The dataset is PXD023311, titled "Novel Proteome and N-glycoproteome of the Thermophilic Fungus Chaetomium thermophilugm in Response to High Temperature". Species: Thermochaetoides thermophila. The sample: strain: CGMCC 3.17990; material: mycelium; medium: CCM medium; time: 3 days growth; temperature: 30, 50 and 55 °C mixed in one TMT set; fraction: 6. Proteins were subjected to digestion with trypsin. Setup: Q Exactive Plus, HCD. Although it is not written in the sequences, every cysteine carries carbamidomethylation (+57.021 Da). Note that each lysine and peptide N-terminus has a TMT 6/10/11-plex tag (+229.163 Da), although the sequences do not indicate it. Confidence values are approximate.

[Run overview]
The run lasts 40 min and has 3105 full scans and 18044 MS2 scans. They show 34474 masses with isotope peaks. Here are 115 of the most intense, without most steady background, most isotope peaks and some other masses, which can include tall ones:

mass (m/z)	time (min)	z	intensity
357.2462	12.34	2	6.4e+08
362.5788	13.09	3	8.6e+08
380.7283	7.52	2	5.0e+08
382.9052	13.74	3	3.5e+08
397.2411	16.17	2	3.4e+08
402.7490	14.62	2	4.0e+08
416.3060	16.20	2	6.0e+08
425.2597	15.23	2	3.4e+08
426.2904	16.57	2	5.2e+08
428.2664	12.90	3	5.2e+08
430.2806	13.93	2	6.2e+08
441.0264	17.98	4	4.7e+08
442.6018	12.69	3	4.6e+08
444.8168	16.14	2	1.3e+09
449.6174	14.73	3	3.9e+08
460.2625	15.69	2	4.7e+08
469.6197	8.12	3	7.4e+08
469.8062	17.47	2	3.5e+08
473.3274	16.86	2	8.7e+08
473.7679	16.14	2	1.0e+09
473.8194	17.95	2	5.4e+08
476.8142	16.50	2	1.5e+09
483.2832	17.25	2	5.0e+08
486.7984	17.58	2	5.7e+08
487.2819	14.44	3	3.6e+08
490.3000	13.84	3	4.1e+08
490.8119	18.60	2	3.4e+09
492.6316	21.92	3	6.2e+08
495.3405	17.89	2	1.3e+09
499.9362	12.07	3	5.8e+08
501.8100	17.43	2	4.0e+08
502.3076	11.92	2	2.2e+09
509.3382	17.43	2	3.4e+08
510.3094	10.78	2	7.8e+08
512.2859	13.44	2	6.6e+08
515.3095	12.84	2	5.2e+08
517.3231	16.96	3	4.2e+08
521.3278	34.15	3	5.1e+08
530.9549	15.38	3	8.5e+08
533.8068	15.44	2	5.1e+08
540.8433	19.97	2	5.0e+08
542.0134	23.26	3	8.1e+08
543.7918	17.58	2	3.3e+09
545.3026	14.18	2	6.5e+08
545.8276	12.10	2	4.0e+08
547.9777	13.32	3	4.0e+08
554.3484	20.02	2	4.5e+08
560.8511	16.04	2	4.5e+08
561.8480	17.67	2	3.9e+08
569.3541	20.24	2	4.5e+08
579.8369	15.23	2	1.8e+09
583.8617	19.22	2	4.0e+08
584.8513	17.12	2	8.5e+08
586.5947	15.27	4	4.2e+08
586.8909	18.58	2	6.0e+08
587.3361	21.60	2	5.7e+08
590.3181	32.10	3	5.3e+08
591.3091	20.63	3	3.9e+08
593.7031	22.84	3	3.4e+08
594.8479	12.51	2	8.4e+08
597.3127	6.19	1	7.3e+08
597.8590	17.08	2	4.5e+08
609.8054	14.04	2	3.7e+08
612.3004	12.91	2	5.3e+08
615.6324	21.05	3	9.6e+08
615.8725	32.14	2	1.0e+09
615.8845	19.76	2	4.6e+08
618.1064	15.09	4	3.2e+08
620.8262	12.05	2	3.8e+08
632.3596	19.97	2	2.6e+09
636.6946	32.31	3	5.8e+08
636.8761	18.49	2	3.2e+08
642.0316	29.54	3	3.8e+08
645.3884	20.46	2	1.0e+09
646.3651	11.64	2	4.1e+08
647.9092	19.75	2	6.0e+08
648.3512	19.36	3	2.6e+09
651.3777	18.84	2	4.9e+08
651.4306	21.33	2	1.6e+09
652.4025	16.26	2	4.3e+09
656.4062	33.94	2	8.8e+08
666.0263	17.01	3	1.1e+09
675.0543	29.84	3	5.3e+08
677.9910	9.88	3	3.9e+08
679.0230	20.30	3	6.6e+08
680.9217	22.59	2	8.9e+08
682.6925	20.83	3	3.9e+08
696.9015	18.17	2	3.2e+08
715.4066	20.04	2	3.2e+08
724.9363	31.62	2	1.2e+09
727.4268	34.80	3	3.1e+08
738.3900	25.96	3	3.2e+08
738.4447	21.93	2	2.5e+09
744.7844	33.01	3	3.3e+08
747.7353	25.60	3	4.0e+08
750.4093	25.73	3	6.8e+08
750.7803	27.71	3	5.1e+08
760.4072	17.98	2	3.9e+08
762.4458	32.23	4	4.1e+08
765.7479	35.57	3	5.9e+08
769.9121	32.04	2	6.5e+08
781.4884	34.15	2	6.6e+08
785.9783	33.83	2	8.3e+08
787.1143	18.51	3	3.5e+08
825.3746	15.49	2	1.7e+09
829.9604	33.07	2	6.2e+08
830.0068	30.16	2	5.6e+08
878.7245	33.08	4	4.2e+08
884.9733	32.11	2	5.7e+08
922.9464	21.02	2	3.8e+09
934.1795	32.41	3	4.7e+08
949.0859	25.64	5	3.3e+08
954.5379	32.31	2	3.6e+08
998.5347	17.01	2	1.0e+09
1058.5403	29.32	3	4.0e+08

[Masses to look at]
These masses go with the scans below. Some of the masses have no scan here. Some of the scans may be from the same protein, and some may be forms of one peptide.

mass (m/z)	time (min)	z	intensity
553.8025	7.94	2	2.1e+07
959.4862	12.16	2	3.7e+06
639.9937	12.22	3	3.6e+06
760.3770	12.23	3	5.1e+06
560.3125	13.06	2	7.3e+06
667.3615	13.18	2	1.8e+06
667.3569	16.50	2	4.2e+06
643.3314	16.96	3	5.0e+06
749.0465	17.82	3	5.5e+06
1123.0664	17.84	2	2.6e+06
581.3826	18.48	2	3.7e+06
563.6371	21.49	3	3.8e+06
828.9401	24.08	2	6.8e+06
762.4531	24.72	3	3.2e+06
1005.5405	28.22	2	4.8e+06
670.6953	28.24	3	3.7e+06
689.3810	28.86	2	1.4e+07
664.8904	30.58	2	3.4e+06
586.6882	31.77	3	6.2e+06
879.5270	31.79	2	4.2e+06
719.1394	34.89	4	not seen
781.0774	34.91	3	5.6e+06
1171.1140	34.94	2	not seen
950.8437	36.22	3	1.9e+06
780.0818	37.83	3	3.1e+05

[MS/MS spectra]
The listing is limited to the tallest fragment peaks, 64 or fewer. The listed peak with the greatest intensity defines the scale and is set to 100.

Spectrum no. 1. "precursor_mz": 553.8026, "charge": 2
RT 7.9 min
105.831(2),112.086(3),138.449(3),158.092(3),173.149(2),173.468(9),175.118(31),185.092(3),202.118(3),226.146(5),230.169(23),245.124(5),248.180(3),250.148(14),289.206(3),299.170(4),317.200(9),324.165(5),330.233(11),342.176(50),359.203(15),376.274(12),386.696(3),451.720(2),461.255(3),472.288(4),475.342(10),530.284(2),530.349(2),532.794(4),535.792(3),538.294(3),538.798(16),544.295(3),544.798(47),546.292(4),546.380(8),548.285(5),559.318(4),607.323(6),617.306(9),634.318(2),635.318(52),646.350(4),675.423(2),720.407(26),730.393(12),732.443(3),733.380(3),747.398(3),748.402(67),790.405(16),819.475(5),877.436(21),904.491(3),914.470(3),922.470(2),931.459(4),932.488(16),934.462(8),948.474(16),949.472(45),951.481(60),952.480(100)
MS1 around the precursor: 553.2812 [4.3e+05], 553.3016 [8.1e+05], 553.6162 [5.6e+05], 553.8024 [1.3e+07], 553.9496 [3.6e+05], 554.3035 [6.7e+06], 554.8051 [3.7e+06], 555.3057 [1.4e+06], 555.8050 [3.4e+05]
Identified fragments: {"immonium R-NH3": 112.09, "y1-NH3+": 158.09, "y1+": 175.12, "internal-PS": 185.09, "cleaved tag": 230.17, "y2-NH3+": 245.12, "a1+": 289.21, "b1+": 317.20, "y3-NH3+": 342.18, "y3+": 359.20, "y8-H2O++": 386.70, "b3+": 461.26, "y4+": 472.29, "precursor-H2O++": 544.80, "b4+": 548.29, "y5+": 559.32, "a5+": 607.32, "b5-H2O+": 617.31, "b5+": 635.32, "y6+": 646.35, "a6+": 720.41, "b6-H2O+": 730.39, "y7+": 733.38, "b6+": 748.40, "y8+": 790.41, "a8+": 904.49, "b8-H2O+": 914.47, "b8+": 932.49}
Likeliest peptide: SGSSSIPSR
P(correct): 0.90

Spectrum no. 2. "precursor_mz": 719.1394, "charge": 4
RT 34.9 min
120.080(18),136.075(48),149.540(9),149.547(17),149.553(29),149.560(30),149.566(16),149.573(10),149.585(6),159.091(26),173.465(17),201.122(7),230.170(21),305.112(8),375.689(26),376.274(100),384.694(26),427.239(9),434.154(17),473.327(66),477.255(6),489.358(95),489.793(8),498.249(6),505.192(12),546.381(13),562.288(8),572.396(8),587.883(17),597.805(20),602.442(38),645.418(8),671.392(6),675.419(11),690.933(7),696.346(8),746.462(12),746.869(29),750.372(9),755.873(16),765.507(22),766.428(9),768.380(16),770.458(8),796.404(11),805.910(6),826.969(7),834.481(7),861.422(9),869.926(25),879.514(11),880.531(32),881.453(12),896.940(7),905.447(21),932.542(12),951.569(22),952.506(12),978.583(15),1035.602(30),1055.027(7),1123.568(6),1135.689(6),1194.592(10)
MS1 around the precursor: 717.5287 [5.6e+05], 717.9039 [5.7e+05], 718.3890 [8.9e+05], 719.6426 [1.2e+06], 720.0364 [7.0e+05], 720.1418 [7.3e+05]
Identified fragments: {"immonium Y": 136.08, "internal-TV": 201.12, "cleaved tag": 230.17, "b5-H2O++": 375.69, "y1+": 376.27, "b5++": 384.69, "y2+": 489.36, "b9++": 562.29, "b10++": 597.81, "y3+": 602.44, "b12-H2O++": 696.35, "b13-H2O++": 746.87, "b5-H2O+": 750.37, "b13++": 755.87, "y4+": 765.51, "b5+": 768.38, "b14-H2O++": 796.40, "b15-NH3++": 861.42, "b15++": 869.93, "y5+": 880.53, "b16-NH3++": 896.94, "b16++": 905.45, "y6+": 951.57, "b7+": 952.51, "b19++": 1055.03, "b9+": 1123.57, "y8+": 1135.69, "b10+": 1194.59}
Likeliest peptide: HGENTIAGNASQTVEALADYLIK
P(correct): 0.99
From: Profilin (CTHT_0032700, G0S593, Chaetomium thermophilum)

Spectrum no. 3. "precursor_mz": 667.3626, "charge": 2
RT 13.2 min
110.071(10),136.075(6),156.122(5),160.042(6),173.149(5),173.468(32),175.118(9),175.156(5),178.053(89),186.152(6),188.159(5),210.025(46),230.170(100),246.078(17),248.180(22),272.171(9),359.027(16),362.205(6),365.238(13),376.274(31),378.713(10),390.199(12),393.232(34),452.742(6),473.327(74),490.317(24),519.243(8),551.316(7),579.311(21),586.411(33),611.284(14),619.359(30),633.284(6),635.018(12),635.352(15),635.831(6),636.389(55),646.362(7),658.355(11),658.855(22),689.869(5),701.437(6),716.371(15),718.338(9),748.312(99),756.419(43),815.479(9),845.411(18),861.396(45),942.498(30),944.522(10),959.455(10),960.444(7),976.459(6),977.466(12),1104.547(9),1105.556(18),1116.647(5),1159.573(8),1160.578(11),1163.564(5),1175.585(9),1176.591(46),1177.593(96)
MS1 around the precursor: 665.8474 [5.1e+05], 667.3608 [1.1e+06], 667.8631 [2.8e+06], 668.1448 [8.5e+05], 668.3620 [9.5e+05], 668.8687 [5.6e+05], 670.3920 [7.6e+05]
Identified fragments: {"cleaved tag": 230.17, "a1+": 362.21, "y1+": 376.27, "b1+": 390.20, "y2+": 473.33, "b2+": 519.24, "y3+": 586.41, "b3+": 633.28, "precursor-H2O++": 658.36, "y4+": 701.44, "b4+": 748.31, "y5+": 815.48, "b5+": 861.40, "y6+": 944.52}
Likeliest peptide: CENDIPK
P(correct): 0.99
From: DNA-directed RNA polymerase subunit (CTHT_0058480, G0SCU7, Chaetomium thermophilum)

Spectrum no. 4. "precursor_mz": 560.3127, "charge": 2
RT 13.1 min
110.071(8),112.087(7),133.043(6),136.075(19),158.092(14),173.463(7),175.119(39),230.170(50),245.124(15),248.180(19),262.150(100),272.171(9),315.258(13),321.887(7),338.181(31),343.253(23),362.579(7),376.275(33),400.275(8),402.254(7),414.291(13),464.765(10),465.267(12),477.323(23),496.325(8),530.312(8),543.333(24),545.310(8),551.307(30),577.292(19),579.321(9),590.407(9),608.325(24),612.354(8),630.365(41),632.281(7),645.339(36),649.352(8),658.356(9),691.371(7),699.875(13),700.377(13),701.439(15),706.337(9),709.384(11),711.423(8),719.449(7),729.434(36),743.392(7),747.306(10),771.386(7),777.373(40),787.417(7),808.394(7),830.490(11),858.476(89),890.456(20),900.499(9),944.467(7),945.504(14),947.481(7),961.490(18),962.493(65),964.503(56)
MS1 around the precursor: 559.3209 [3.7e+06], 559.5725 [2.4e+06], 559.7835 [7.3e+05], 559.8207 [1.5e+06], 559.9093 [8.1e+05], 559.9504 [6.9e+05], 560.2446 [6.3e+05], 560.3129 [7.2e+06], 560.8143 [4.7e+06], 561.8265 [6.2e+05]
Identified fragments: {"immonium R-NH3": 112.09, "y1-NH3+": 158.09, "y1+": 175.12, "cleaved tag": 230.17, "y2-NH3+": 245.12, "y2+": 262.15, "a1+": 315.26, "b1+": 343.25, "b2+": 414.29, "b3+": 543.33, "precursor-H2O++": 551.31, "y5+": 577.29, "b4-H2O+": 612.35, "b4+": 630.37, "a5+": 701.44, "y6+": 706.34, "b5-H2O+": 711.42, "b5+": 729.43, "y7+": 777.37, "b6+": 858.48, "b7+": 945.50}
Likeliest peptide: LAESVESR
P(correct): 0.99
From: GTPase-like protein (CTHT_0046920, G0S9R9, Chaetomium thermophilum)

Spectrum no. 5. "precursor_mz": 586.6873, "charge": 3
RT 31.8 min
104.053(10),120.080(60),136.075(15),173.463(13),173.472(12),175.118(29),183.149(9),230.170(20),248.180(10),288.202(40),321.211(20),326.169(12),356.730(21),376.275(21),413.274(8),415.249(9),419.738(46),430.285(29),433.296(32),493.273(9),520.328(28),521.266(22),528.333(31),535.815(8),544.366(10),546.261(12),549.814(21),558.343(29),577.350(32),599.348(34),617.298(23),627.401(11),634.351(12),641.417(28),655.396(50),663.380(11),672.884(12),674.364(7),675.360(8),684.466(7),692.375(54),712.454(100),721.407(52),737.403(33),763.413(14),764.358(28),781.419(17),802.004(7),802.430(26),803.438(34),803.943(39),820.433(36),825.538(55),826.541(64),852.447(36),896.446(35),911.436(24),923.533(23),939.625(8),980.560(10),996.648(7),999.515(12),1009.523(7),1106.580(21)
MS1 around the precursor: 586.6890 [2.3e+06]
Identified fragments: {"cleaved tag": 230.17, "y1+": 376.28, "b2+": 415.25, "y2+": 433.30, "y3+": 520.33, "b3+": 528.33, "y4+": 577.35, "b4+": 641.42, "y5-H2O+": 674.36, "y5+": 692.38, "b5+": 712.45, "y6+": 763.41, "y7-H2O+": 802.43, "y7+": 820.43, "b6+": 825.54}
Likeliest peptide: GQILALLGAN[Deamidated]GSGK
P(correct): 0.99
From: ABC transporter domain-containing protein (CTHT_0043490, G0S8U8, Chaetomium thermophilum)

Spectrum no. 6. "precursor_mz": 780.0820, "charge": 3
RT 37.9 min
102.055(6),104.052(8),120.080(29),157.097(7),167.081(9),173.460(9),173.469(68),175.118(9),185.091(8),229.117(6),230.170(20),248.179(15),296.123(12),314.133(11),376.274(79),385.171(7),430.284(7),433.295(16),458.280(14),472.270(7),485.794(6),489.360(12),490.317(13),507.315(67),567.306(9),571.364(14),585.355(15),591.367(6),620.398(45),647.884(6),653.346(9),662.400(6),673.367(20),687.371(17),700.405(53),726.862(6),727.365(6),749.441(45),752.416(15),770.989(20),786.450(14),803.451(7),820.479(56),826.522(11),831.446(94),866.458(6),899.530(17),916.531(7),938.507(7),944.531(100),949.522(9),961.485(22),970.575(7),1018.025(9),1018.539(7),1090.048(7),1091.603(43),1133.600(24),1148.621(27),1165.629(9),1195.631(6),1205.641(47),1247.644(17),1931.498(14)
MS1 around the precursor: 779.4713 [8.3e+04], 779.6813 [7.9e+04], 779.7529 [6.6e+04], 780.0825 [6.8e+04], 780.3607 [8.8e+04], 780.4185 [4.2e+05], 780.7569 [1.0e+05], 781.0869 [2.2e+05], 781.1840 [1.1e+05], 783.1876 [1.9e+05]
Identified fragments: {"immonium E": 102.06, "immonium M": 104.05, "immonium F": 120.08, "internal-PS-CO": 157.10, "internal-PS-H2O": 167.08, "internal-PS": 185.09, "cleaved tag": 230.17, "internal-PSE-H2O": 296.12, "internal-PSE": 314.13, "y1+": 376.27, "internal-PSEA": 385.17, "a2+": 430.28, "b2+": 458.28, "y2+": 507.32, "y8++": 567.31, "b3+": 571.36, "y3+": 620.40, "b4+": 700.41, "y4+": 749.44, "y5-NH3+": 803.45, "y5+": 820.48, "b5+": 831.45, "a6+": 916.53, "b6+": 944.53, "y6+": 949.52, "y7-H2O+": 1018.54, "b7+": 1091.60, "y8+": 1133.60, "b8+": 1148.62, "b9+": 1205.64, "y10+": 1247.64}
Likeliest peptide: DILEMLFGGPSEAELMK
P(correct): 0.99
From: Putative nucleotide exchange factor (CTHT_0062080, G0SE16, Chaetomium thermophilum)

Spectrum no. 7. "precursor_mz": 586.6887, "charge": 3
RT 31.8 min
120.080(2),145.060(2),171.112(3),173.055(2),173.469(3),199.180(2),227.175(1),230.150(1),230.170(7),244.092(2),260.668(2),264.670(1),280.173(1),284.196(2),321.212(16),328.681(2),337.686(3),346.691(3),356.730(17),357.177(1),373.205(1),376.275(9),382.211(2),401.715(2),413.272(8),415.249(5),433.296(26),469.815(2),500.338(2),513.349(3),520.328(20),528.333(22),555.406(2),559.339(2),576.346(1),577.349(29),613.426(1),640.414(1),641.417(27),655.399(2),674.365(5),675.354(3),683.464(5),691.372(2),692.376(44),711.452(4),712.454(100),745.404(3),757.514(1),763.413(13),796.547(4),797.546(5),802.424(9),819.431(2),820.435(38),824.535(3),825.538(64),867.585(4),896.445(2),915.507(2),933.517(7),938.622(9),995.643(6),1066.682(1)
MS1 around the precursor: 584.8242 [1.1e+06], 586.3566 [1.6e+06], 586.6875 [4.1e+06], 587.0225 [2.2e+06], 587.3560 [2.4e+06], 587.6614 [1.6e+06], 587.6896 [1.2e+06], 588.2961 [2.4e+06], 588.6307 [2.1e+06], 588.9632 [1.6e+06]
Same precursor as scan 5 and at about the same time. The peaks in common include scan 5's b6+, y1+, y2+, y3+, y4+, y5+, y6+ and y7+.
Identified fragments: {"internal-GS": 145.06, "internal-LG": 171.11, "internal-N[Deamidated]G": 173.06, "internal-IL-CO": 199.18, "internal-IL": 227.18, "cleaved tag": 230.17, "internal-GAN[Deamidated]": 244.09, "y3++": 260.67, "y4-H2O++": 280.17, "internal-LLG": 284.20, "y5-H2O++": 337.69, "y5++": 346.69, "internal-LGAN[Deamidated]": 357.18, "y6-H2O++": 373.21, "y1+": 376.28, "y6++": 382.21, "y7-H2O++": 401.72, "b2+": 415.25, "y2+": 433.30, "a3+": 500.34, "y3+": 520.33, "b3+": 528.33, "y4-H2O+": 559.34, "y4+": 577.35, "a4+": 613.43, "b4+": 641.42, "y5-H2O+": 674.37, "y5-NH3+": 675.35, "y5+": 692.38, "b5+": 712.45, "y6-H2O+": 745.40, "y6+": 763.41, "a6+": 797.55, "y7-H2O+": 802.42, "y7+": 820.44, "b6+": 825.54, "y8-H2O+": 915.51, "y8+": 933.52, "b7+": 938.62, "b8+": 995.64, "b9+": 1066.68}
Likeliest peptide: GQILALLGAN[Deamidated]GSGK
P(correct): 0.99
From: ABC transporter domain-containing protein (CTHT_0043490, G0S8U8, Chaetomium thermophilum)

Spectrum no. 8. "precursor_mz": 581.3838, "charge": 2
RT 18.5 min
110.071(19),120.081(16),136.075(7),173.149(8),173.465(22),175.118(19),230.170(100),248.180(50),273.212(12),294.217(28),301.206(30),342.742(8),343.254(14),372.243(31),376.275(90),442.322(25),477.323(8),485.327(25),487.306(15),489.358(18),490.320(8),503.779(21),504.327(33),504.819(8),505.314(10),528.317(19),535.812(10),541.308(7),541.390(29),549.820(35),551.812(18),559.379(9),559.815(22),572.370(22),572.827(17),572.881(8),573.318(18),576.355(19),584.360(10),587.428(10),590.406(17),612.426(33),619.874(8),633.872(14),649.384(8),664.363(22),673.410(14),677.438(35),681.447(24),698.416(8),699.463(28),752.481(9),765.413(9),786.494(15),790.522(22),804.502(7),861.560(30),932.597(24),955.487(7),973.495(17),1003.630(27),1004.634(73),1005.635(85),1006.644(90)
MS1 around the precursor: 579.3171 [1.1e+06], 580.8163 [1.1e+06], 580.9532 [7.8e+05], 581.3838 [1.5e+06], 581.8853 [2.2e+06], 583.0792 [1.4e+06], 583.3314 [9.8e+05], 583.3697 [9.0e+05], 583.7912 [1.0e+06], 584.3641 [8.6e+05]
Identified fragments: {"cleaved tag": 230.17, "a1+": 273.21, "b1+": 301.21, "b2+": 372.24, "y1+": 376.28, "b3+": 485.33, "y2+": 489.36, "y3+": 590.41, "b5+": 673.41, "y4+": 677.44, "b6+": 786.49, "y5+": 790.52, "y6+": 861.56}
Likeliest peptide: AALSTLK
P(correct): 0.99
From: Peroxisomal ATPase PEX6 (CTHT_0057860, G0SCN5, Chaetomium thermophilum)

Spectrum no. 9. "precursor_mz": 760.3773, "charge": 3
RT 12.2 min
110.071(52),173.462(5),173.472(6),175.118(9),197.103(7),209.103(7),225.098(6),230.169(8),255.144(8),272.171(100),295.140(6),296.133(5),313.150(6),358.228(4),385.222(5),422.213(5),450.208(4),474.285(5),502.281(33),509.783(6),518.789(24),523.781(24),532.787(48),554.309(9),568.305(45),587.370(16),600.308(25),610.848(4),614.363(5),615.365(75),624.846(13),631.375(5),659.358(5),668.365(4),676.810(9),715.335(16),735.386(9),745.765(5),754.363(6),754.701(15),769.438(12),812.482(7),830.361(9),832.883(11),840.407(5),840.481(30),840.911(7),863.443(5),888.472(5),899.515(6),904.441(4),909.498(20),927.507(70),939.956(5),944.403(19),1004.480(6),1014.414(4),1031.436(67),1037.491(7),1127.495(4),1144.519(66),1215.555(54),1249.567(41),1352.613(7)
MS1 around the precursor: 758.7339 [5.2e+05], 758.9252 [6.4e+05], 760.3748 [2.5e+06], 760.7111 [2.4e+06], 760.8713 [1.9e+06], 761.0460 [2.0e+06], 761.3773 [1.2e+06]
Identified fragments: {"immonium H": 110.07, "y1+": 175.12, "internal-SH-CO": 197.10, "internal-HA": 209.10, "internal-SH": 225.10, "cleaved tag": 230.17, "y2-NH3+": 255.14, "y2+": 272.17, "internal-ASH": 296.13, "internal-PGAS": 313.15, "internal-PGASH": 450.21, "a3+": 474.29, "b3+": 502.28, "b9-H2O++": 523.78, "b9++": 532.79, "b10++": 568.31, "a4+": 587.37, "y5+": 600.31, "b4+": 615.37, "b11++": 624.85, "b12-H2O++": 659.36, "b12++": 668.37, "y12++": 676.81, "y6+": 715.34, "precursor-NH3+++": 754.70, "b6+": 769.44, "a7+": 812.48, "y7+": 830.36, "y16++": 832.88, "b15++": 840.41, "b7+": 840.48, "b15++ M+1": 840.91, "a8+": 899.52, "b16++": 904.44, "b8-H2O+": 909.50, "b8+": 927.51, "b17++": 939.96, "y8+": 944.40, "b18++": 1004.48, "y9-NH3+": 1014.41, "y9+": 1031.44, "y10-NH3+": 1127.50, "y10+": 1144.52, "y11+": 1215.56, "y12+": 1352.61}
Likeliest peptide: SGQIPGASHALSNDDQAEPR
P(correct): 0.99
From: Hydrolase-like protein (CTHT_0039780, G0S4D4, Chaetomium thermophilum)

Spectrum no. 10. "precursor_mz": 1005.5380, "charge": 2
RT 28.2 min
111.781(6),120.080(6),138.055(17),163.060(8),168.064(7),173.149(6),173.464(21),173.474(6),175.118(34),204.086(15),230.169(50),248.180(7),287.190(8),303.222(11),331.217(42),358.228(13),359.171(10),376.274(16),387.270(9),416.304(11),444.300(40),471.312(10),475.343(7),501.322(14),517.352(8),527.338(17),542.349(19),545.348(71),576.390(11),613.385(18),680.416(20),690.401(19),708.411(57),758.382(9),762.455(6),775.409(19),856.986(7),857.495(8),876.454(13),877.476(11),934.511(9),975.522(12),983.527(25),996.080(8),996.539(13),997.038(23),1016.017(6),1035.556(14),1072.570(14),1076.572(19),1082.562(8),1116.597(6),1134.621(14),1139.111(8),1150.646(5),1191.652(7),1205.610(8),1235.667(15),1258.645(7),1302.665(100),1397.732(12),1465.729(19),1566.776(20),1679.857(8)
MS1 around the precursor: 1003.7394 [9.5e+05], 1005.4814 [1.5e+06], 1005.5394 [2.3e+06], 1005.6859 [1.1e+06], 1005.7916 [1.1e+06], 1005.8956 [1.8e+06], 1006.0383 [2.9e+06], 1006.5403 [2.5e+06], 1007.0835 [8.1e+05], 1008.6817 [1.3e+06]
Identified fragments: {"immonium F": 120.08, "y1+": 175.12, "cleaved tag": 230.17, "a1+": 303.22, "b1+": 331.22, "internal-PFN": 359.17, "a2+": 416.30, "b2+": 444.30, "a3+": 517.35, "b3-H2O+": 527.34, "b3+": 545.35, "a4+": 680.42, "b4-H2O+": 690.40, "b4+": 708.41, "y6-NH3+": 758.38, "y6+": 775.41, "y7+": 876.45, "b6+": 934.51, "y8+": 975.52, "precursor-H2O++": 996.54, "precursor-H2O++ M+1": 997.04, "b7+": 1035.56, "y9+": 1076.57, "b8+": 1134.62, "y10+": 1205.61, "b9+": 1235.67, "y11+": 1302.67, "y12+": 1465.73, "y13+": 1566.78, "y14+": 1679.86}
Likeliest peptide: TLTYPETVTPFNIER
P(correct): 0.99
From: DNA-directed RNA polymerase subunit (CTHT_0058480, G0SCU7, Chaetomium thermophilum)

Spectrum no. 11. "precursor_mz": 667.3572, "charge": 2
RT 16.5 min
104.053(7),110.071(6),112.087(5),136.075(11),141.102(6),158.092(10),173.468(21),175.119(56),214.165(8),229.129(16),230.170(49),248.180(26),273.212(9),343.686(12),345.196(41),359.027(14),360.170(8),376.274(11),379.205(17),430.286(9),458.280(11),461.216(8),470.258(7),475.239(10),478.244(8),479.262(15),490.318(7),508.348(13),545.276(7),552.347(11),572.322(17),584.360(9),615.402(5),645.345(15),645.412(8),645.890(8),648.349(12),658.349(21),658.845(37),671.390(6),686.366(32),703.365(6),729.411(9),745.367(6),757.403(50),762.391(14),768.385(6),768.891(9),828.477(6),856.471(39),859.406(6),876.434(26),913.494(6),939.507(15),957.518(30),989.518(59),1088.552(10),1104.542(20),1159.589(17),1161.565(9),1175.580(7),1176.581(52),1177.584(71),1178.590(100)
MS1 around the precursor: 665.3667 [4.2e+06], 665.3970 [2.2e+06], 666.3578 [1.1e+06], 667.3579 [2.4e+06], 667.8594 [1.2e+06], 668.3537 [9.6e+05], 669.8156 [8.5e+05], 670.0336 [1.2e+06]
Identified fragments: {"immonium M": 104.05, "immonium R-NH3": 112.09, "y1-NH3+": 158.09, "y1+": 175.12, "y2-NH3+": 229.13, "cleaved tag": 230.17, "b1+": 345.20, "y3-NH3+": 360.17, "a2+": 430.29, "b2+": 458.28, "y4-NH3+": 461.22, "y4+": 478.24, "b3+": 572.32, "y6+": 648.35, "precursor-H2O++": 658.35, "precursor-NH3++": 658.85, "b4+": 686.37, "a5+": 729.41, "y7-NH3+": 745.37, "b5+": 757.40, "y7+": 762.39, "a6+": 828.48, "b6+": 856.47, "y8-NH3+": 859.41, "y8+": 876.43, "b7-H2O+": 939.51, "b7+": 957.52, "y9+": 989.52, "b8+": 1088.55, "b9+": 1159.59}
Likeliest peptide: DLNNAVTMAR
P(correct): 0.99
From: DNA-directed RNA polymerase subunit (CTHT_0058480, G0SCU7, Chaetomium thermophilum)

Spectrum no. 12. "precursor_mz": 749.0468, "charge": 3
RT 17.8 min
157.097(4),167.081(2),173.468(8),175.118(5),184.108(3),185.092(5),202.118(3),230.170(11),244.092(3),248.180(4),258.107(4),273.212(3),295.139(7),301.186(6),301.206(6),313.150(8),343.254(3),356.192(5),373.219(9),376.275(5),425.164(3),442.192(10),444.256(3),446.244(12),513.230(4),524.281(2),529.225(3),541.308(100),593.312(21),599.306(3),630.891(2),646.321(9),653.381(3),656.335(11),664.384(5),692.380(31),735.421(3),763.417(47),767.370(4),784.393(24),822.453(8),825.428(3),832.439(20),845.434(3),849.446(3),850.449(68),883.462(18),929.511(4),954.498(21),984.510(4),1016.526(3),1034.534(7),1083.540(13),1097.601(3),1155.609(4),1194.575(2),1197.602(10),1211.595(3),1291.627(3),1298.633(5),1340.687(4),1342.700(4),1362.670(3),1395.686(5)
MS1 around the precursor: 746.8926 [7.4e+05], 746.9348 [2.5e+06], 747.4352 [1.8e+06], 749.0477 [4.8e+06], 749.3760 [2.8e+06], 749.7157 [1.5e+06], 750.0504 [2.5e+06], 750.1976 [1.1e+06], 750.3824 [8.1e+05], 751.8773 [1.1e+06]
Identified fragments: {"internal-SP-CO": 157.10, "internal-SP-H2O": 167.08, "y1+": 175.12, "internal-SP": 185.09, "cleaved tag": 230.17, "internal-QD": 244.09, "internal-QE": 258.11, "internal-PSQ-H2O": 295.14, "internal-PSQ": 313.15, "y3-NH3+": 356.19, "y3+": 373.22, "internal-PSQE": 442.19, "y4+": 444.26, "b2+": 446.24, "internal-PSQEA": 513.23, "y5-NH3+": 524.28, "y5+": 541.31, "b3+": 593.31, "y6+": 656.34, "a4+": 664.38, "b4+": 692.38, "a5+": 735.42, "b5+": 763.42, "y7-NH3+": 767.37, "y7+": 784.39, "a6+": 822.45, "b6-H2O+": 832.44, "b6+": 850.45, "y8+": 883.46, "y9+": 954.50, "b8-H2O+": 1016.53, "b8+": 1034.53, "y10+": 1083.54, "y11-NH3+": 1194.58, "y11+": 1211.60, "b10+": 1291.63, "y12+": 1298.63, "b11+": 1362.67, "y13+": 1395.69}
Likeliest peptide: TDFVASPSQEAVQDPAPTR
P(correct): 0.99
From: Uncharacterized protein (CTHT_0061270, G0SF96, Chaetomium thermophilum)

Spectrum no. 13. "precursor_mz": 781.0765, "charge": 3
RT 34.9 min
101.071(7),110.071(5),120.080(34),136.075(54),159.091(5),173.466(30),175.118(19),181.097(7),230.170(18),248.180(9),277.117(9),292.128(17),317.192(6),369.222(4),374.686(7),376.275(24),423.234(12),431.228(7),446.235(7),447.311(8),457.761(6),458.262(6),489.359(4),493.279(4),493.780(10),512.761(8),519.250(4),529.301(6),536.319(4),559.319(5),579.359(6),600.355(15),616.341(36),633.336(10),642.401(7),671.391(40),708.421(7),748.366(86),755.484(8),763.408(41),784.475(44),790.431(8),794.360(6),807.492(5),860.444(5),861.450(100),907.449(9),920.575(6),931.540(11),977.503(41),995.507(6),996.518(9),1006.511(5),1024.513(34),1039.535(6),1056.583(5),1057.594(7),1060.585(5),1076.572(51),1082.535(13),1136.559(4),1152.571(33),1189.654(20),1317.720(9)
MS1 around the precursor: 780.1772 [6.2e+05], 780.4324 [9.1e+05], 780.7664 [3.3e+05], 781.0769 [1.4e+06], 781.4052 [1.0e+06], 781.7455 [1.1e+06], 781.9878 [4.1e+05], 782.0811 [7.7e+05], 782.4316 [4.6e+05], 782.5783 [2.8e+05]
Identified fragments: {"immonium Q": 101.07, "immonium F": 120.08, "immonium Y": 136.08, "y1+": 175.12, "cleaved tag": 230.17, "internal-YQ": 292.13, "y3+": 317.19, "y4+": 446.24, "y5+": 559.32, "y6+": 616.34, "b4+": 633.34, "b5+": 748.37, "y7+": 763.41, "b6+": 861.45, "y9+": 977.50, "a7+": 996.52, "b7-H2O+": 1006.51, "b7+": 1024.51, "y10+": 1076.57, "b8+": 1152.57, "y11+": 1189.65, "y12+": 1317.72}
Likeliest peptide: TSTNDLYQIVDVFGIEAAR
P(correct): 0.99
From: DNA-directed RNA polymerase subunit (CTHT_0058480, G0SCU7, Chaetomium thermophilum)

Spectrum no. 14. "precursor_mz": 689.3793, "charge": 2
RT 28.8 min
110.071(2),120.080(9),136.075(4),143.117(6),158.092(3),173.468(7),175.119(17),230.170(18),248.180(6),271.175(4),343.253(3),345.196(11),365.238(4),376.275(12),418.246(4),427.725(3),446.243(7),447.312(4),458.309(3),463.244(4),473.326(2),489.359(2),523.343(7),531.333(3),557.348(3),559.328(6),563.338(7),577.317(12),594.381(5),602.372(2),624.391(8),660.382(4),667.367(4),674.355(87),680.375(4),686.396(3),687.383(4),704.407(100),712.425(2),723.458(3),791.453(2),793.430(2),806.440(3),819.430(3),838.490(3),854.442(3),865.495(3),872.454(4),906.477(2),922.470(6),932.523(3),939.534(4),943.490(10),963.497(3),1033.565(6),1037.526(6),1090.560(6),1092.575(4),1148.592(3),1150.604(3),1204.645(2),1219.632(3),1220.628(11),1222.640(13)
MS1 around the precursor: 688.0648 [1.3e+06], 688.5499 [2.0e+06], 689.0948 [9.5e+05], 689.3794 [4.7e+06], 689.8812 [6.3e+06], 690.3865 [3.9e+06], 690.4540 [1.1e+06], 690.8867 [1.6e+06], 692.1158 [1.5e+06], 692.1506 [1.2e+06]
Identified fragments: {"immonium F": 120.08, "y1-NH3+": 158.09, "y1+": 175.12, "cleaved tag": 230.17, "y2-NH3+": 271.18, "b1+": 345.20, "a2+": 418.25, "b2+": 446.24, "a3+": 531.33, "b3+": 559.33, "b4+": 674.36, "precursor-H2O++": 680.38, "y6-H2O+": 686.40, "y6-NH3+": 687.38, "y6+": 704.41, "y7+": 819.43, "b6-H2O+": 854.44, "b6+": 872.45, "y8+": 932.52, "b7+": 943.49, "y9+": 1033.57, "b8+": 1090.56}
Likeliest peptide: DTIDPTAFLR
P(correct): 0.99
From: ABC transporter domain-containing protein (CTHT_0043490, G0S8U8, Chaetomium thermophilum)

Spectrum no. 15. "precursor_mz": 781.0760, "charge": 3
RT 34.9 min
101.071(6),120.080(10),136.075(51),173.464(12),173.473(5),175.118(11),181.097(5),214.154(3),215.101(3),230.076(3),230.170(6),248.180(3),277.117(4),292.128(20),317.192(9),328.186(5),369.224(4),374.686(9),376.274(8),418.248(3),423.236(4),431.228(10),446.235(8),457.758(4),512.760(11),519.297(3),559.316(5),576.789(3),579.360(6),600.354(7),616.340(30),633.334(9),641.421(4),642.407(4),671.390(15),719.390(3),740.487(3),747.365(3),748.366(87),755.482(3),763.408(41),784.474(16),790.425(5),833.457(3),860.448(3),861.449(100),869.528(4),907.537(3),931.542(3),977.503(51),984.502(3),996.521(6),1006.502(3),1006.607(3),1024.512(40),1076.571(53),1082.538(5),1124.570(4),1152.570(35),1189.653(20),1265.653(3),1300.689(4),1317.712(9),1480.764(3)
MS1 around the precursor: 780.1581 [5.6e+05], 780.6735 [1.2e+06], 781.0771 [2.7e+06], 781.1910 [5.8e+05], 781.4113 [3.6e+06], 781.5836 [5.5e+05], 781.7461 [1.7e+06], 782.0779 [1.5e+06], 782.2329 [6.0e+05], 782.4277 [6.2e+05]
The same precursor as scan 13 and at about the same time. The peaks in common include that scan's y4+, y5+, y6+, y7+, y9+, y10+, y11+ and y12+.
Identified fragments: {"immonium Q": 101.07, "immonium F": 120.08, "immonium Y": 136.08, "y1+": 175.12, "internal-VD": 215.10, "internal-ND": 230.08, "cleaved tag": 230.17, "internal-YQ": 292.13, "y3+": 317.19, "internal-IVD": 328.19, "b2+": 418.25, "y4+": 446.24, "b3+": 519.30, "y5+": 559.32, "y6+": 616.34, "b4+": 633.33, "b5+": 748.37, "y7+": 763.41, "a6+": 833.46, "b6+": 861.45, "y9+": 977.50, "a7+": 996.52, "b7-H2O+": 1006.50, "b7+": 1024.51, "y10+": 1076.57, "a8+": 1124.57, "b8+": 1152.57, "y11+": 1189.65, "b9+": 1265.65, "y12-NH3+": 1300.69, "y12+": 1317.71, "y13+": 1480.76}
Likeliest peptide: TSTNDLYQIVDVFGIEAAR
P(correct): 0.99
From: DNA-directed RNA polymerase subunit (CTHT_0058480, G0SCU7, Chaetomium thermophilum)

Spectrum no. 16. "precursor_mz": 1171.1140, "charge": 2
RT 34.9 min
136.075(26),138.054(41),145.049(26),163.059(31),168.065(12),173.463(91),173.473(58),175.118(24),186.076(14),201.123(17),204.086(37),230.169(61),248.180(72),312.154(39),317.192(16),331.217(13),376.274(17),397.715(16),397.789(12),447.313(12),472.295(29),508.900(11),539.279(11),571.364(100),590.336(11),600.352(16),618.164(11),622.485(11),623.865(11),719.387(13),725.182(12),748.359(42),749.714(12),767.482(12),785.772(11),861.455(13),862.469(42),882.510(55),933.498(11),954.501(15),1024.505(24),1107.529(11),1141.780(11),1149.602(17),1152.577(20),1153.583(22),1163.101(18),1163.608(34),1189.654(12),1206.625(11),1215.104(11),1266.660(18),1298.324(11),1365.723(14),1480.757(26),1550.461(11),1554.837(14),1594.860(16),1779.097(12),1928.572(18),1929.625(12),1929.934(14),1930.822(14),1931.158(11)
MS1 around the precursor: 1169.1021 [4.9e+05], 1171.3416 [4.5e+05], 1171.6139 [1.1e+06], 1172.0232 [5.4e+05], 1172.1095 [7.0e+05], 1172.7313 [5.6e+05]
Same neutral mass as scan 13, in a different charge state and at about the same time. The peaks in common include that scan's b5+, b6+, b7+, b8+, y1+, y3+ and y11+.
Identified fragments: {"immonium Y": 136.08, "y1+": 175.12, "cleaved tag": 230.17, "y3+": 317.19, "b1+": 331.22, "b5+": 748.36, "b6+": 861.46, "y8+": 862.47, "b7+": 1024.51, "b8+": 1152.58, "b8+ M+1": 1153.58, "y11+": 1189.65, "y13+": 1480.76}
Likeliest peptide: TSTNDLYQIVDVFGIEAAR
P(correct): 0.90
From: DNA-directed RNA polymerase subunit (CTHT_0058480, G0SCU7, Chaetomium thermophilum)

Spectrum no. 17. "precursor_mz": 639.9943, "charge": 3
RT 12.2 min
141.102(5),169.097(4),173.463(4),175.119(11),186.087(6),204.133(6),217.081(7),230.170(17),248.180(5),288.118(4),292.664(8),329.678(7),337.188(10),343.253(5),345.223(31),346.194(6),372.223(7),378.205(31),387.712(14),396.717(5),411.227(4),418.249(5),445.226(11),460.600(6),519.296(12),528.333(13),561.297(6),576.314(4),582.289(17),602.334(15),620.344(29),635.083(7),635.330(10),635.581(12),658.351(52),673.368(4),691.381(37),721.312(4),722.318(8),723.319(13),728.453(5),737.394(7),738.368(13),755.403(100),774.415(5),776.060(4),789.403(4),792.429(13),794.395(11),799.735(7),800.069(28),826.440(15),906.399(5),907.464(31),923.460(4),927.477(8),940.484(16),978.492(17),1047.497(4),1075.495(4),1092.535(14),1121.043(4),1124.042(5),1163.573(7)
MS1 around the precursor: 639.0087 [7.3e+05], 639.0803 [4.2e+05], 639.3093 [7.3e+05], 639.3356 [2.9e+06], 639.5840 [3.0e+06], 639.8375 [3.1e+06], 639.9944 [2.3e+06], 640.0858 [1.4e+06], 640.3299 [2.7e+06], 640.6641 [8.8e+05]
Identified fragments: {"internal-AP-CO": 141.10, "internal-AP": 169.10, "y1+": 175.12, "internal-AN": 186.09, "internal-TD": 217.08, "cleaved tag": 230.17, "internal-ATD": 288.12, "y6++": 329.68, "y3+": 345.22, "y7++": 378.21, "b2+": 418.25, "b3+": 519.30, "y5+": 561.30, "b4-H2O+": 602.33, "b4+": 620.34, "y6+": 658.35, "b5-H2O+": 673.37, "b5+": 691.38, "y7-H2O+": 737.39, "y7+": 755.40, "b6-H2O+": 774.42, "b6+": 792.43, "y8+": 826.44, "y9-NH3+": 923.46, "y9+": 940.48, "b8+": 978.49, "b9+": 1092.54, "b10+": 1163.57}
Likeliest peptide: STTTATDANAPPTDGLR
P(correct): 0.99
From: ABC transporter domain-containing protein (CTHT_0043490, G0S8U8, Chaetomium thermophilum)

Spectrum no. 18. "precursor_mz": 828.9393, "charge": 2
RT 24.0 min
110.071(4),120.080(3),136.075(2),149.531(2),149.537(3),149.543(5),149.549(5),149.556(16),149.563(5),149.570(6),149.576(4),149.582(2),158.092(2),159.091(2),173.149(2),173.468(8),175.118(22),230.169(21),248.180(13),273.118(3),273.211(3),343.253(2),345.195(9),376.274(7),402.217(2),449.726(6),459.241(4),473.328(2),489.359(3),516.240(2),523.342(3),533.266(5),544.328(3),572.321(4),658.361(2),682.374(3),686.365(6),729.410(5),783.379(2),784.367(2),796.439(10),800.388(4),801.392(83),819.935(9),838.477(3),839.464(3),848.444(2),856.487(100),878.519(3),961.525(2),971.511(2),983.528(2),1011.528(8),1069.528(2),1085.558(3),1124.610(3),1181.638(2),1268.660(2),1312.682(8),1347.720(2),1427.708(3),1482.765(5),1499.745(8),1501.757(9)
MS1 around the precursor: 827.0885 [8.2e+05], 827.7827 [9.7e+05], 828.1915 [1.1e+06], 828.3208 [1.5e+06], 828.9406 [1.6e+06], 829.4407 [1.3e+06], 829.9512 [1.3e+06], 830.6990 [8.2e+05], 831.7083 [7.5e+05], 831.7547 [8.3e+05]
Identified fragments: {"y1-NH3+": 158.09, "y1+": 175.12, "cleaved tag": 230.17, "y2-NH3+": 273.12, "b1+": 345.20, "b2+": 402.22, "b3+": 459.24, "y5-NH3+": 516.24, "y5+": 533.27, "a4+": 544.33, "b4+": 572.32, "b5+": 686.37, "b6-H2O+": 783.38, "b6-NH3+": 784.37, "b6+": 801.39, "precursor-H2O++": 819.94, "y8-H2O+": 838.48, "y8-NH3+": 839.46, "y8+": 856.49, "y9+": 971.51, "a8+": 983.53, "b8+": 1011.53, "y10+": 1085.56, "b9+": 1124.61, "b10+": 1181.64, "b11+": 1268.66, "y13+": 1312.68, "b13+": 1482.77}
Likeliest peptide: DGGLNDPLLGSVDR
P(correct): 0.99
From: DNA-directed RNA polymerase subunit (CTHT_0058480, G0SCU7, Chaetomium thermophilum)

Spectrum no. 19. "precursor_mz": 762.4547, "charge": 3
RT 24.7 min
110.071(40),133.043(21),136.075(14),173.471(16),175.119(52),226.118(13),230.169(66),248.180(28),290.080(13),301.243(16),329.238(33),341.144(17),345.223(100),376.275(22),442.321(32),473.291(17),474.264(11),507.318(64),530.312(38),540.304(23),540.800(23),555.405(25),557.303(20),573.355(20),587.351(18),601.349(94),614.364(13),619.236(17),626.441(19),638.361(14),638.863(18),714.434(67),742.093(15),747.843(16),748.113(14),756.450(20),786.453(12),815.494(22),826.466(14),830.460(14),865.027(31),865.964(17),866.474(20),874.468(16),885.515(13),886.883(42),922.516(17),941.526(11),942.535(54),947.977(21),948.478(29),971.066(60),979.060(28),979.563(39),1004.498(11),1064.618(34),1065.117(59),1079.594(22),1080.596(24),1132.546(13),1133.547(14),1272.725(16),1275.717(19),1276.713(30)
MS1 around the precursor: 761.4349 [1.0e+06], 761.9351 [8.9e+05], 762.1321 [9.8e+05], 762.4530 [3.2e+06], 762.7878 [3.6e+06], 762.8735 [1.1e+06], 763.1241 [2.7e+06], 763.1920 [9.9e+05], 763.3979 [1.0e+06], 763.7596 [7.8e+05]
Identified fragments: {"y1+": 175.12, "cleaved tag": 230.17, "a1+": 301.24, "b1+": 329.24, "y3+": 345.22, "b2+": 442.32, "y7++": 507.32, "b3+": 555.41, "y5+": 557.30, "y9++": 614.36, "b4+": 626.44, "y6-H2O+": 638.36, "precursor-H2O+++": 756.45, "b11++": 815.49, "y13++": 830.46, "b12++": 865.03, "y15++": 922.52, "b14++": 971.07, "y16++": 979.06, "y16++ M+1": 979.56, "b10+": 1272.73}
Likeliest peptide: VLIATTTEVDKVPDGIR
P(correct): 0.99
From: Peroxisomal ATPase PEX6 (CTHT_0057860, G0SCN5, Chaetomium thermophilum)

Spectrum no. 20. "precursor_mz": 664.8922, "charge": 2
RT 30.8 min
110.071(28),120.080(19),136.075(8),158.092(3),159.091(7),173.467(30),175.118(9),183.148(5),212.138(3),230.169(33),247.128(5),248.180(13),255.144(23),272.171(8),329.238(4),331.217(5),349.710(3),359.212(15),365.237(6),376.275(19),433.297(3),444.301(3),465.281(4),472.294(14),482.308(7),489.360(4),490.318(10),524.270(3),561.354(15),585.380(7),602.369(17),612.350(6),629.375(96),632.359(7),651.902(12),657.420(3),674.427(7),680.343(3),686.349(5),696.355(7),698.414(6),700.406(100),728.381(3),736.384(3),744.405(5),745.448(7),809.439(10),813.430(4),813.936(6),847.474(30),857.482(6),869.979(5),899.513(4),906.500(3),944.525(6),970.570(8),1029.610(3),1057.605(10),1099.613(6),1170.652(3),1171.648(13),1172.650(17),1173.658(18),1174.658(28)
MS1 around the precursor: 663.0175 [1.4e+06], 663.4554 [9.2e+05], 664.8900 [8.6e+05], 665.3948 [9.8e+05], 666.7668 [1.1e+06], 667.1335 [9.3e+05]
Identified fragments: {"immonium F": 120.08, "y1-NH3+": 158.09, "y1+": 175.12, "cleaved tag": 230.17, "y2-NH3+": 255.14, "y2+": 272.17, "a1+": 331.22, "b1+": 359.21, "a2+": 444.30, "y4-NH3+": 465.28, "b2+": 472.29, "y4+": 482.31, "b3+": 585.38, "y5-NH3+": 612.35, "y5+": 629.38, "b4+": 700.41, "y6+": 744.41, "b5+": 847.47, "y7+": 857.48, "b6+": 944.53, "y8+": 970.57, "a7+": 1029.61, "b7+": 1057.61}
Likeliest peptide: ELIDFPLPR
P(correct): 0.99
From: Mitochondrial distribution and morphology protein 10 (MDM10, G0SFK6, Chaetomium thermophilum)

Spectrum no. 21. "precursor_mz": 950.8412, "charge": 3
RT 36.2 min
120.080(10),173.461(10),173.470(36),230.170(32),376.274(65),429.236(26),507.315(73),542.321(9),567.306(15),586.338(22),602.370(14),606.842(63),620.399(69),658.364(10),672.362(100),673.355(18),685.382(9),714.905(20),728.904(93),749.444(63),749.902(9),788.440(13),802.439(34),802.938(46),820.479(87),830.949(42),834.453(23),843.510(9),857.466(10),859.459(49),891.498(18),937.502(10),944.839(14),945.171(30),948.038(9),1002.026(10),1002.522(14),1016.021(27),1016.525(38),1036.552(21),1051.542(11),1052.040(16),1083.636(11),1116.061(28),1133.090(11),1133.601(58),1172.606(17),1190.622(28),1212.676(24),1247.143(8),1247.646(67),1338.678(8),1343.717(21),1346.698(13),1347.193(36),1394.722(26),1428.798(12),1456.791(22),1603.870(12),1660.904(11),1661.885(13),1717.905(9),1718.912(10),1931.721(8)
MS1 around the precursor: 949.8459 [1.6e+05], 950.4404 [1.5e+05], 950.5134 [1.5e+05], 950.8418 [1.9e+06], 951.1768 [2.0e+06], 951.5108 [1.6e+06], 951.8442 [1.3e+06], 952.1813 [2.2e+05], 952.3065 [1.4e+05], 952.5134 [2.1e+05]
Relative to scan 6, this peptide measures about 512.28 Da heavier. Shared peaks include scan 6's y1+, y2+, y3+, y4+, y5+, y8+, y8++ and y10+. Moved by the same mass: scan 6's b3+ to 1083.64 (b7+ here), b4+ to 1212.68 (b8+ here), b5+ to 1343.72 (b9+ here), b6+ to 1456.79 (b10+ here), b7+ to 1603.87 (b11+ here).
Identified fragments: {"immonium F": 120.08, "cleaved tag": 230.17, "y1+": 376.27, "b5++": 429.24, "y2+": 507.32, "b7++": 542.32, "y8++": 567.31, "b3+": 586.34, "b8++": 606.84, "y3+": 620.40, "b9++": 672.36, "b10++": 728.90, "y4+": 749.44, "b11++": 802.44, "b11++ M+1": 802.94, "y5+": 820.48, "b12++": 830.95, "b5+": 857.47, "b13++": 859.46, "precursor-H2O+++": 944.84, "precursor-NH3+++": 945.17, "b16++": 1016.02, "b16++ M+1": 1016.53, "y7+": 1036.55, "b17++": 1051.54, "b17++ M+1": 1052.04, "b7+": 1083.64, "b18++": 1116.06, "y18++": 1133.09, "y8+": 1133.60, "b19++": 1172.61, "y9+": 1190.62, "b8+": 1212.68, "y20++": 1247.14, "y10+": 1247.65, "b9+": 1343.72, "y11+": 1394.72, "a10+": 1428.80, "b10+": 1456.79, "b11+": 1603.87, "b12+": 1660.90, "b13+": 1717.91, "b13+ M+1": 1718.91}
Likeliest peptide: QLDRDILEMLFGGPSEAELMK
P(correct): 0.99
From: Putative nucleotide exchange factor (CTHT_0062080, G0SE16, Chaetomium thermophilum)

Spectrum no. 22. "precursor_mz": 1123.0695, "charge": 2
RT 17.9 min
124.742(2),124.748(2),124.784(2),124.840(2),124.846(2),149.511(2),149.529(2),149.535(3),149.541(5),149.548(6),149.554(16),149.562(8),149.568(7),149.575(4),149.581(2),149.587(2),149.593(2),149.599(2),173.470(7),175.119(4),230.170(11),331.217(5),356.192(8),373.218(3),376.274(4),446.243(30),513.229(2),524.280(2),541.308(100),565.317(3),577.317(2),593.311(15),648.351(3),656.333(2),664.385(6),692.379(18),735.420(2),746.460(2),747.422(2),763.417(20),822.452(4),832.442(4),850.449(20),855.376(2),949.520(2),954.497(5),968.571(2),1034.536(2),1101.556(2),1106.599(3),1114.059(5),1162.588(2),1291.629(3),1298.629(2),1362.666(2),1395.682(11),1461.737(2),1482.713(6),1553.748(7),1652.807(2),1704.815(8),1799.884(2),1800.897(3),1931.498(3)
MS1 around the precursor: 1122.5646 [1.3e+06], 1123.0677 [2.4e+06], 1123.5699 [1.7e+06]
The same neutral mass as scan 12, at another charge and at about the same time. Recurring here: scan 12's b11+, y1+, y3+, y5+, y6+, y9+, y12+ and y13+.
Identified fragments: {"y1+": 175.12, "cleaved tag": 230.17, "b1+": 331.22, "y3-NH3+": 356.19, "y3+": 373.22, "b2+": 446.24, "internal-PSQEA": 513.23, "y5-NH3+": 524.28, "y5+": 541.31, "a3+": 565.32, "b3+": 593.31, "y6+": 656.33, "a4+": 664.39, "b4+": 692.38, "a5+": 735.42, "b5+": 763.42, "a6+": 822.45, "b6-H2O+": 832.44, "b6+": 850.45, "y9+": 954.50, "b8+": 1034.54, "precursor-H2O++": 1114.06, "b9+": 1162.59, "b10+": 1291.63, "y12+": 1298.63, "b11+": 1362.67, "y13+": 1395.68, "b12+": 1461.74, "y14+": 1482.71, "y15+": 1553.75, "y16+": 1652.81, "b14+": 1704.82, "y17+": 1799.88, "y17+ M+1": 1800.90}
Likeliest peptide: TDFVASPSQEAVQDPAPTR
P(correct): 0.99
From: Uncharacterized protein (CTHT_0061270, G0SF96, Chaetomium thermophilum)

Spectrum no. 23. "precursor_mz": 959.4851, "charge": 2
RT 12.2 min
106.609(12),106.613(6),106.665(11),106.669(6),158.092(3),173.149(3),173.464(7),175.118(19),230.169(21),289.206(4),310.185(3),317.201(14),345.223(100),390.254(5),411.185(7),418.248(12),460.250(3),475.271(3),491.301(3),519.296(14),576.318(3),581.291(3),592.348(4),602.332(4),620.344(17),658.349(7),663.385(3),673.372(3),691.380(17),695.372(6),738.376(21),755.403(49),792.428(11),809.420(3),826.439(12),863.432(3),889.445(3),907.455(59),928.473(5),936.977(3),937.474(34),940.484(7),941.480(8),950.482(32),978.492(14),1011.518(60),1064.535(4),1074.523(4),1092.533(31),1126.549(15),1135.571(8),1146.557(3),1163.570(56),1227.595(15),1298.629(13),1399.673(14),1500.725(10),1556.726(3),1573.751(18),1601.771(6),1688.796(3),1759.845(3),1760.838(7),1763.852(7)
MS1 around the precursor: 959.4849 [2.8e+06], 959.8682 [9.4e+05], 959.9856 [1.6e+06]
Same neutral mass as scan 17, in a different charge state and at about the same time. Recurring here: scan 17's b9+, b10+, y1+, y3+, y6+, y7+, y8+ and y9+.
Identified fragments: {"y1-NH3+": 158.09, "y1+": 175.12, "cleaved tag": 230.17, "a1+": 289.21, "b1+": 317.20, "y3+": 345.22, "a2+": 390.25, "internal-PPTD": 411.19, "b2+": 418.25, "y4+": 460.25, "a3+": 491.30, "b3+": 519.30, "internal-PPTDGL": 581.29, "a4+": 592.35, "b4-H2O+": 602.33, "b4+": 620.34, "y6+": 658.35, "a5+": 663.39, "b5-H2O+": 673.37, "b5+": 691.38, "y7-NH3+": 738.38, "y7+": 755.40, "b6+": 792.43, "y8-NH3+": 809.42, "y8+": 826.44, "b7-H2O+": 889.45, "b7+": 907.46, "y9+": 940.48, "y9+ M+1": 941.48, "precursor-H2O++": 950.48, "b8+": 978.49, "y10+": 1011.52, "a9+": 1064.54, "b9-H2O+": 1074.52, "b9+": 1092.53, "y11+": 1126.55, "a10+": 1135.57, "b10+": 1163.57, "y12+": 1227.60, "y13+": 1298.63, "y14+": 1399.67, "y15+": 1500.73, "b14-NH3+": 1556.73, "b14+": 1573.75, "y16+": 1601.77}
Likeliest peptide: STTTATDANAPPTDGLR
P(correct): 0.99
From: ABC transporter domain-containing protein (CTHT_0043490, G0S8U8, Chaetomium thermophilum)

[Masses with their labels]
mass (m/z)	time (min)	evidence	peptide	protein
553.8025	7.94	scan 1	SGSSSIPSR	-
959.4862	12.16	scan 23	STTTATDANAPPTDGLR	ABC transporter domain-containing protein (G0S8U8)
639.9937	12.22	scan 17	STTTATDANAPPTDGLR	ABC transporter domain-containing protein (G0S8U8)
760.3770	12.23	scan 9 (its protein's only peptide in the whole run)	SGQIPGASHALSNDDQAEPR	Hydrolase-like protein (G0S4D4) (rests on one peptide)
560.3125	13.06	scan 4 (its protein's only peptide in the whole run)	LAESVESR	GTPase-like protein (G0S9R9) (rests on one peptide)
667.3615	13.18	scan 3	CENDIPK	DNA-directed RNA polymerase subunit (G0SCU7)
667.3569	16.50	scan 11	DLNNAVTMAR	DNA-directed RNA polymerase subunit (G0SCU7)
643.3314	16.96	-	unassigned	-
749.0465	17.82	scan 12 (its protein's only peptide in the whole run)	TDFVASPSQEAVQDPAPTR	Uncharacterized protein (G0SF96) (rests on one peptide)
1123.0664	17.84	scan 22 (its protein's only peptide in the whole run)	TDFVASPSQEAVQDPAPTR	Uncharacterized protein (G0SF96) (rests on one peptide)
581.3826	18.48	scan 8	AALSTLK	Peroxisomal ATPase PEX6 (G0SCN5)
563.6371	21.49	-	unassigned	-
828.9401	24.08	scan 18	DGGLNDPLLGSVDR	DNA-directed RNA polymerase subunit (G0SCU7)
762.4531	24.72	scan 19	VLIATTTEVDKVPDGIR	Peroxisomal ATPase PEX6 (G0SCN5)
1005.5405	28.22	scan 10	TLTYPETVTPFNIER	DNA-directed RNA polymerase subunit (G0SCU7)
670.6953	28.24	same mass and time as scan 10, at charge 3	TLTYPETVTPFNIER	DNA-directed RNA polymerase subunit (G0SCU7)
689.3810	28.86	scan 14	DTIDPTAFLR	ABC transporter domain-containing protein (G0S8U8)
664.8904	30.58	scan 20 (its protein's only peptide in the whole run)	ELIDFPLPR	MDM10 (rests on one peptide)
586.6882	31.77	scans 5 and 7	GQILALLGAN[Deamidated]GSGK	ABC transporter domain-containing protein (G0S8U8)
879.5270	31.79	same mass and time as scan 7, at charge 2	GQILALLGAN[Deamidated]GSGK	ABC transporter domain-containing protein (G0S8U8)
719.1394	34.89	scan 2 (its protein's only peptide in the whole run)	HGENTIAGNASQTVEALADYLIK	Profilin (G0S593) (rests on one peptide)
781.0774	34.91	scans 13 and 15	TSTNDLYQIVDVFGIEAAR	DNA-directed RNA polymerase subunit (G0SCU7)
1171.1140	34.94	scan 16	TSTNDLYQIVDVFGIEAAR	DNA-directed RNA polymerase subunit (G0SCU7)
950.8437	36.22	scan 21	QLDRDILEMLFGGPSEAELMK	Putative nucleotide exchange factor (G0SE16)
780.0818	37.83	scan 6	DILEMLFGGPSEAELMK	Putative nucleotide exchange factor (G0SE16)

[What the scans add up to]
- Scans 3, 10, 11, 13, 15, 16 and 18: 5 peptides of DNA-directed RNA polymerase subunit (CTHT_0058480, G0SCU7, Chaetomium thermophilum). These scans cover residues 52-65, 150-156, 388-402, 755-764 and 1354-1372 of its 1756 residues.
- Scans 5, 7, 14, 17 and 23: 3 peptides of ABC transporter domain-containing protein (CTHT_0043490, G0S8U8, Chaetomium thermophilum). These scans cover residues 507-520, 916-925 and 1264-1280 of its 1631 residues.
- Scans 6 and 21: 2 peptides of Putative nucleotide exchange factor (CTHT_0062080, G0SE16, Chaetomium thermophilum). These scans cover residues 62-82 of its 252 residues.
- Scans 8 and 19: 2 peptides of Peroxisomal ATPase PEX6 (CTHT_0057860, G0SCN5, Chaetomium thermophilum). These scans cover residues 199-205 and 872-888 of its 1503 residues.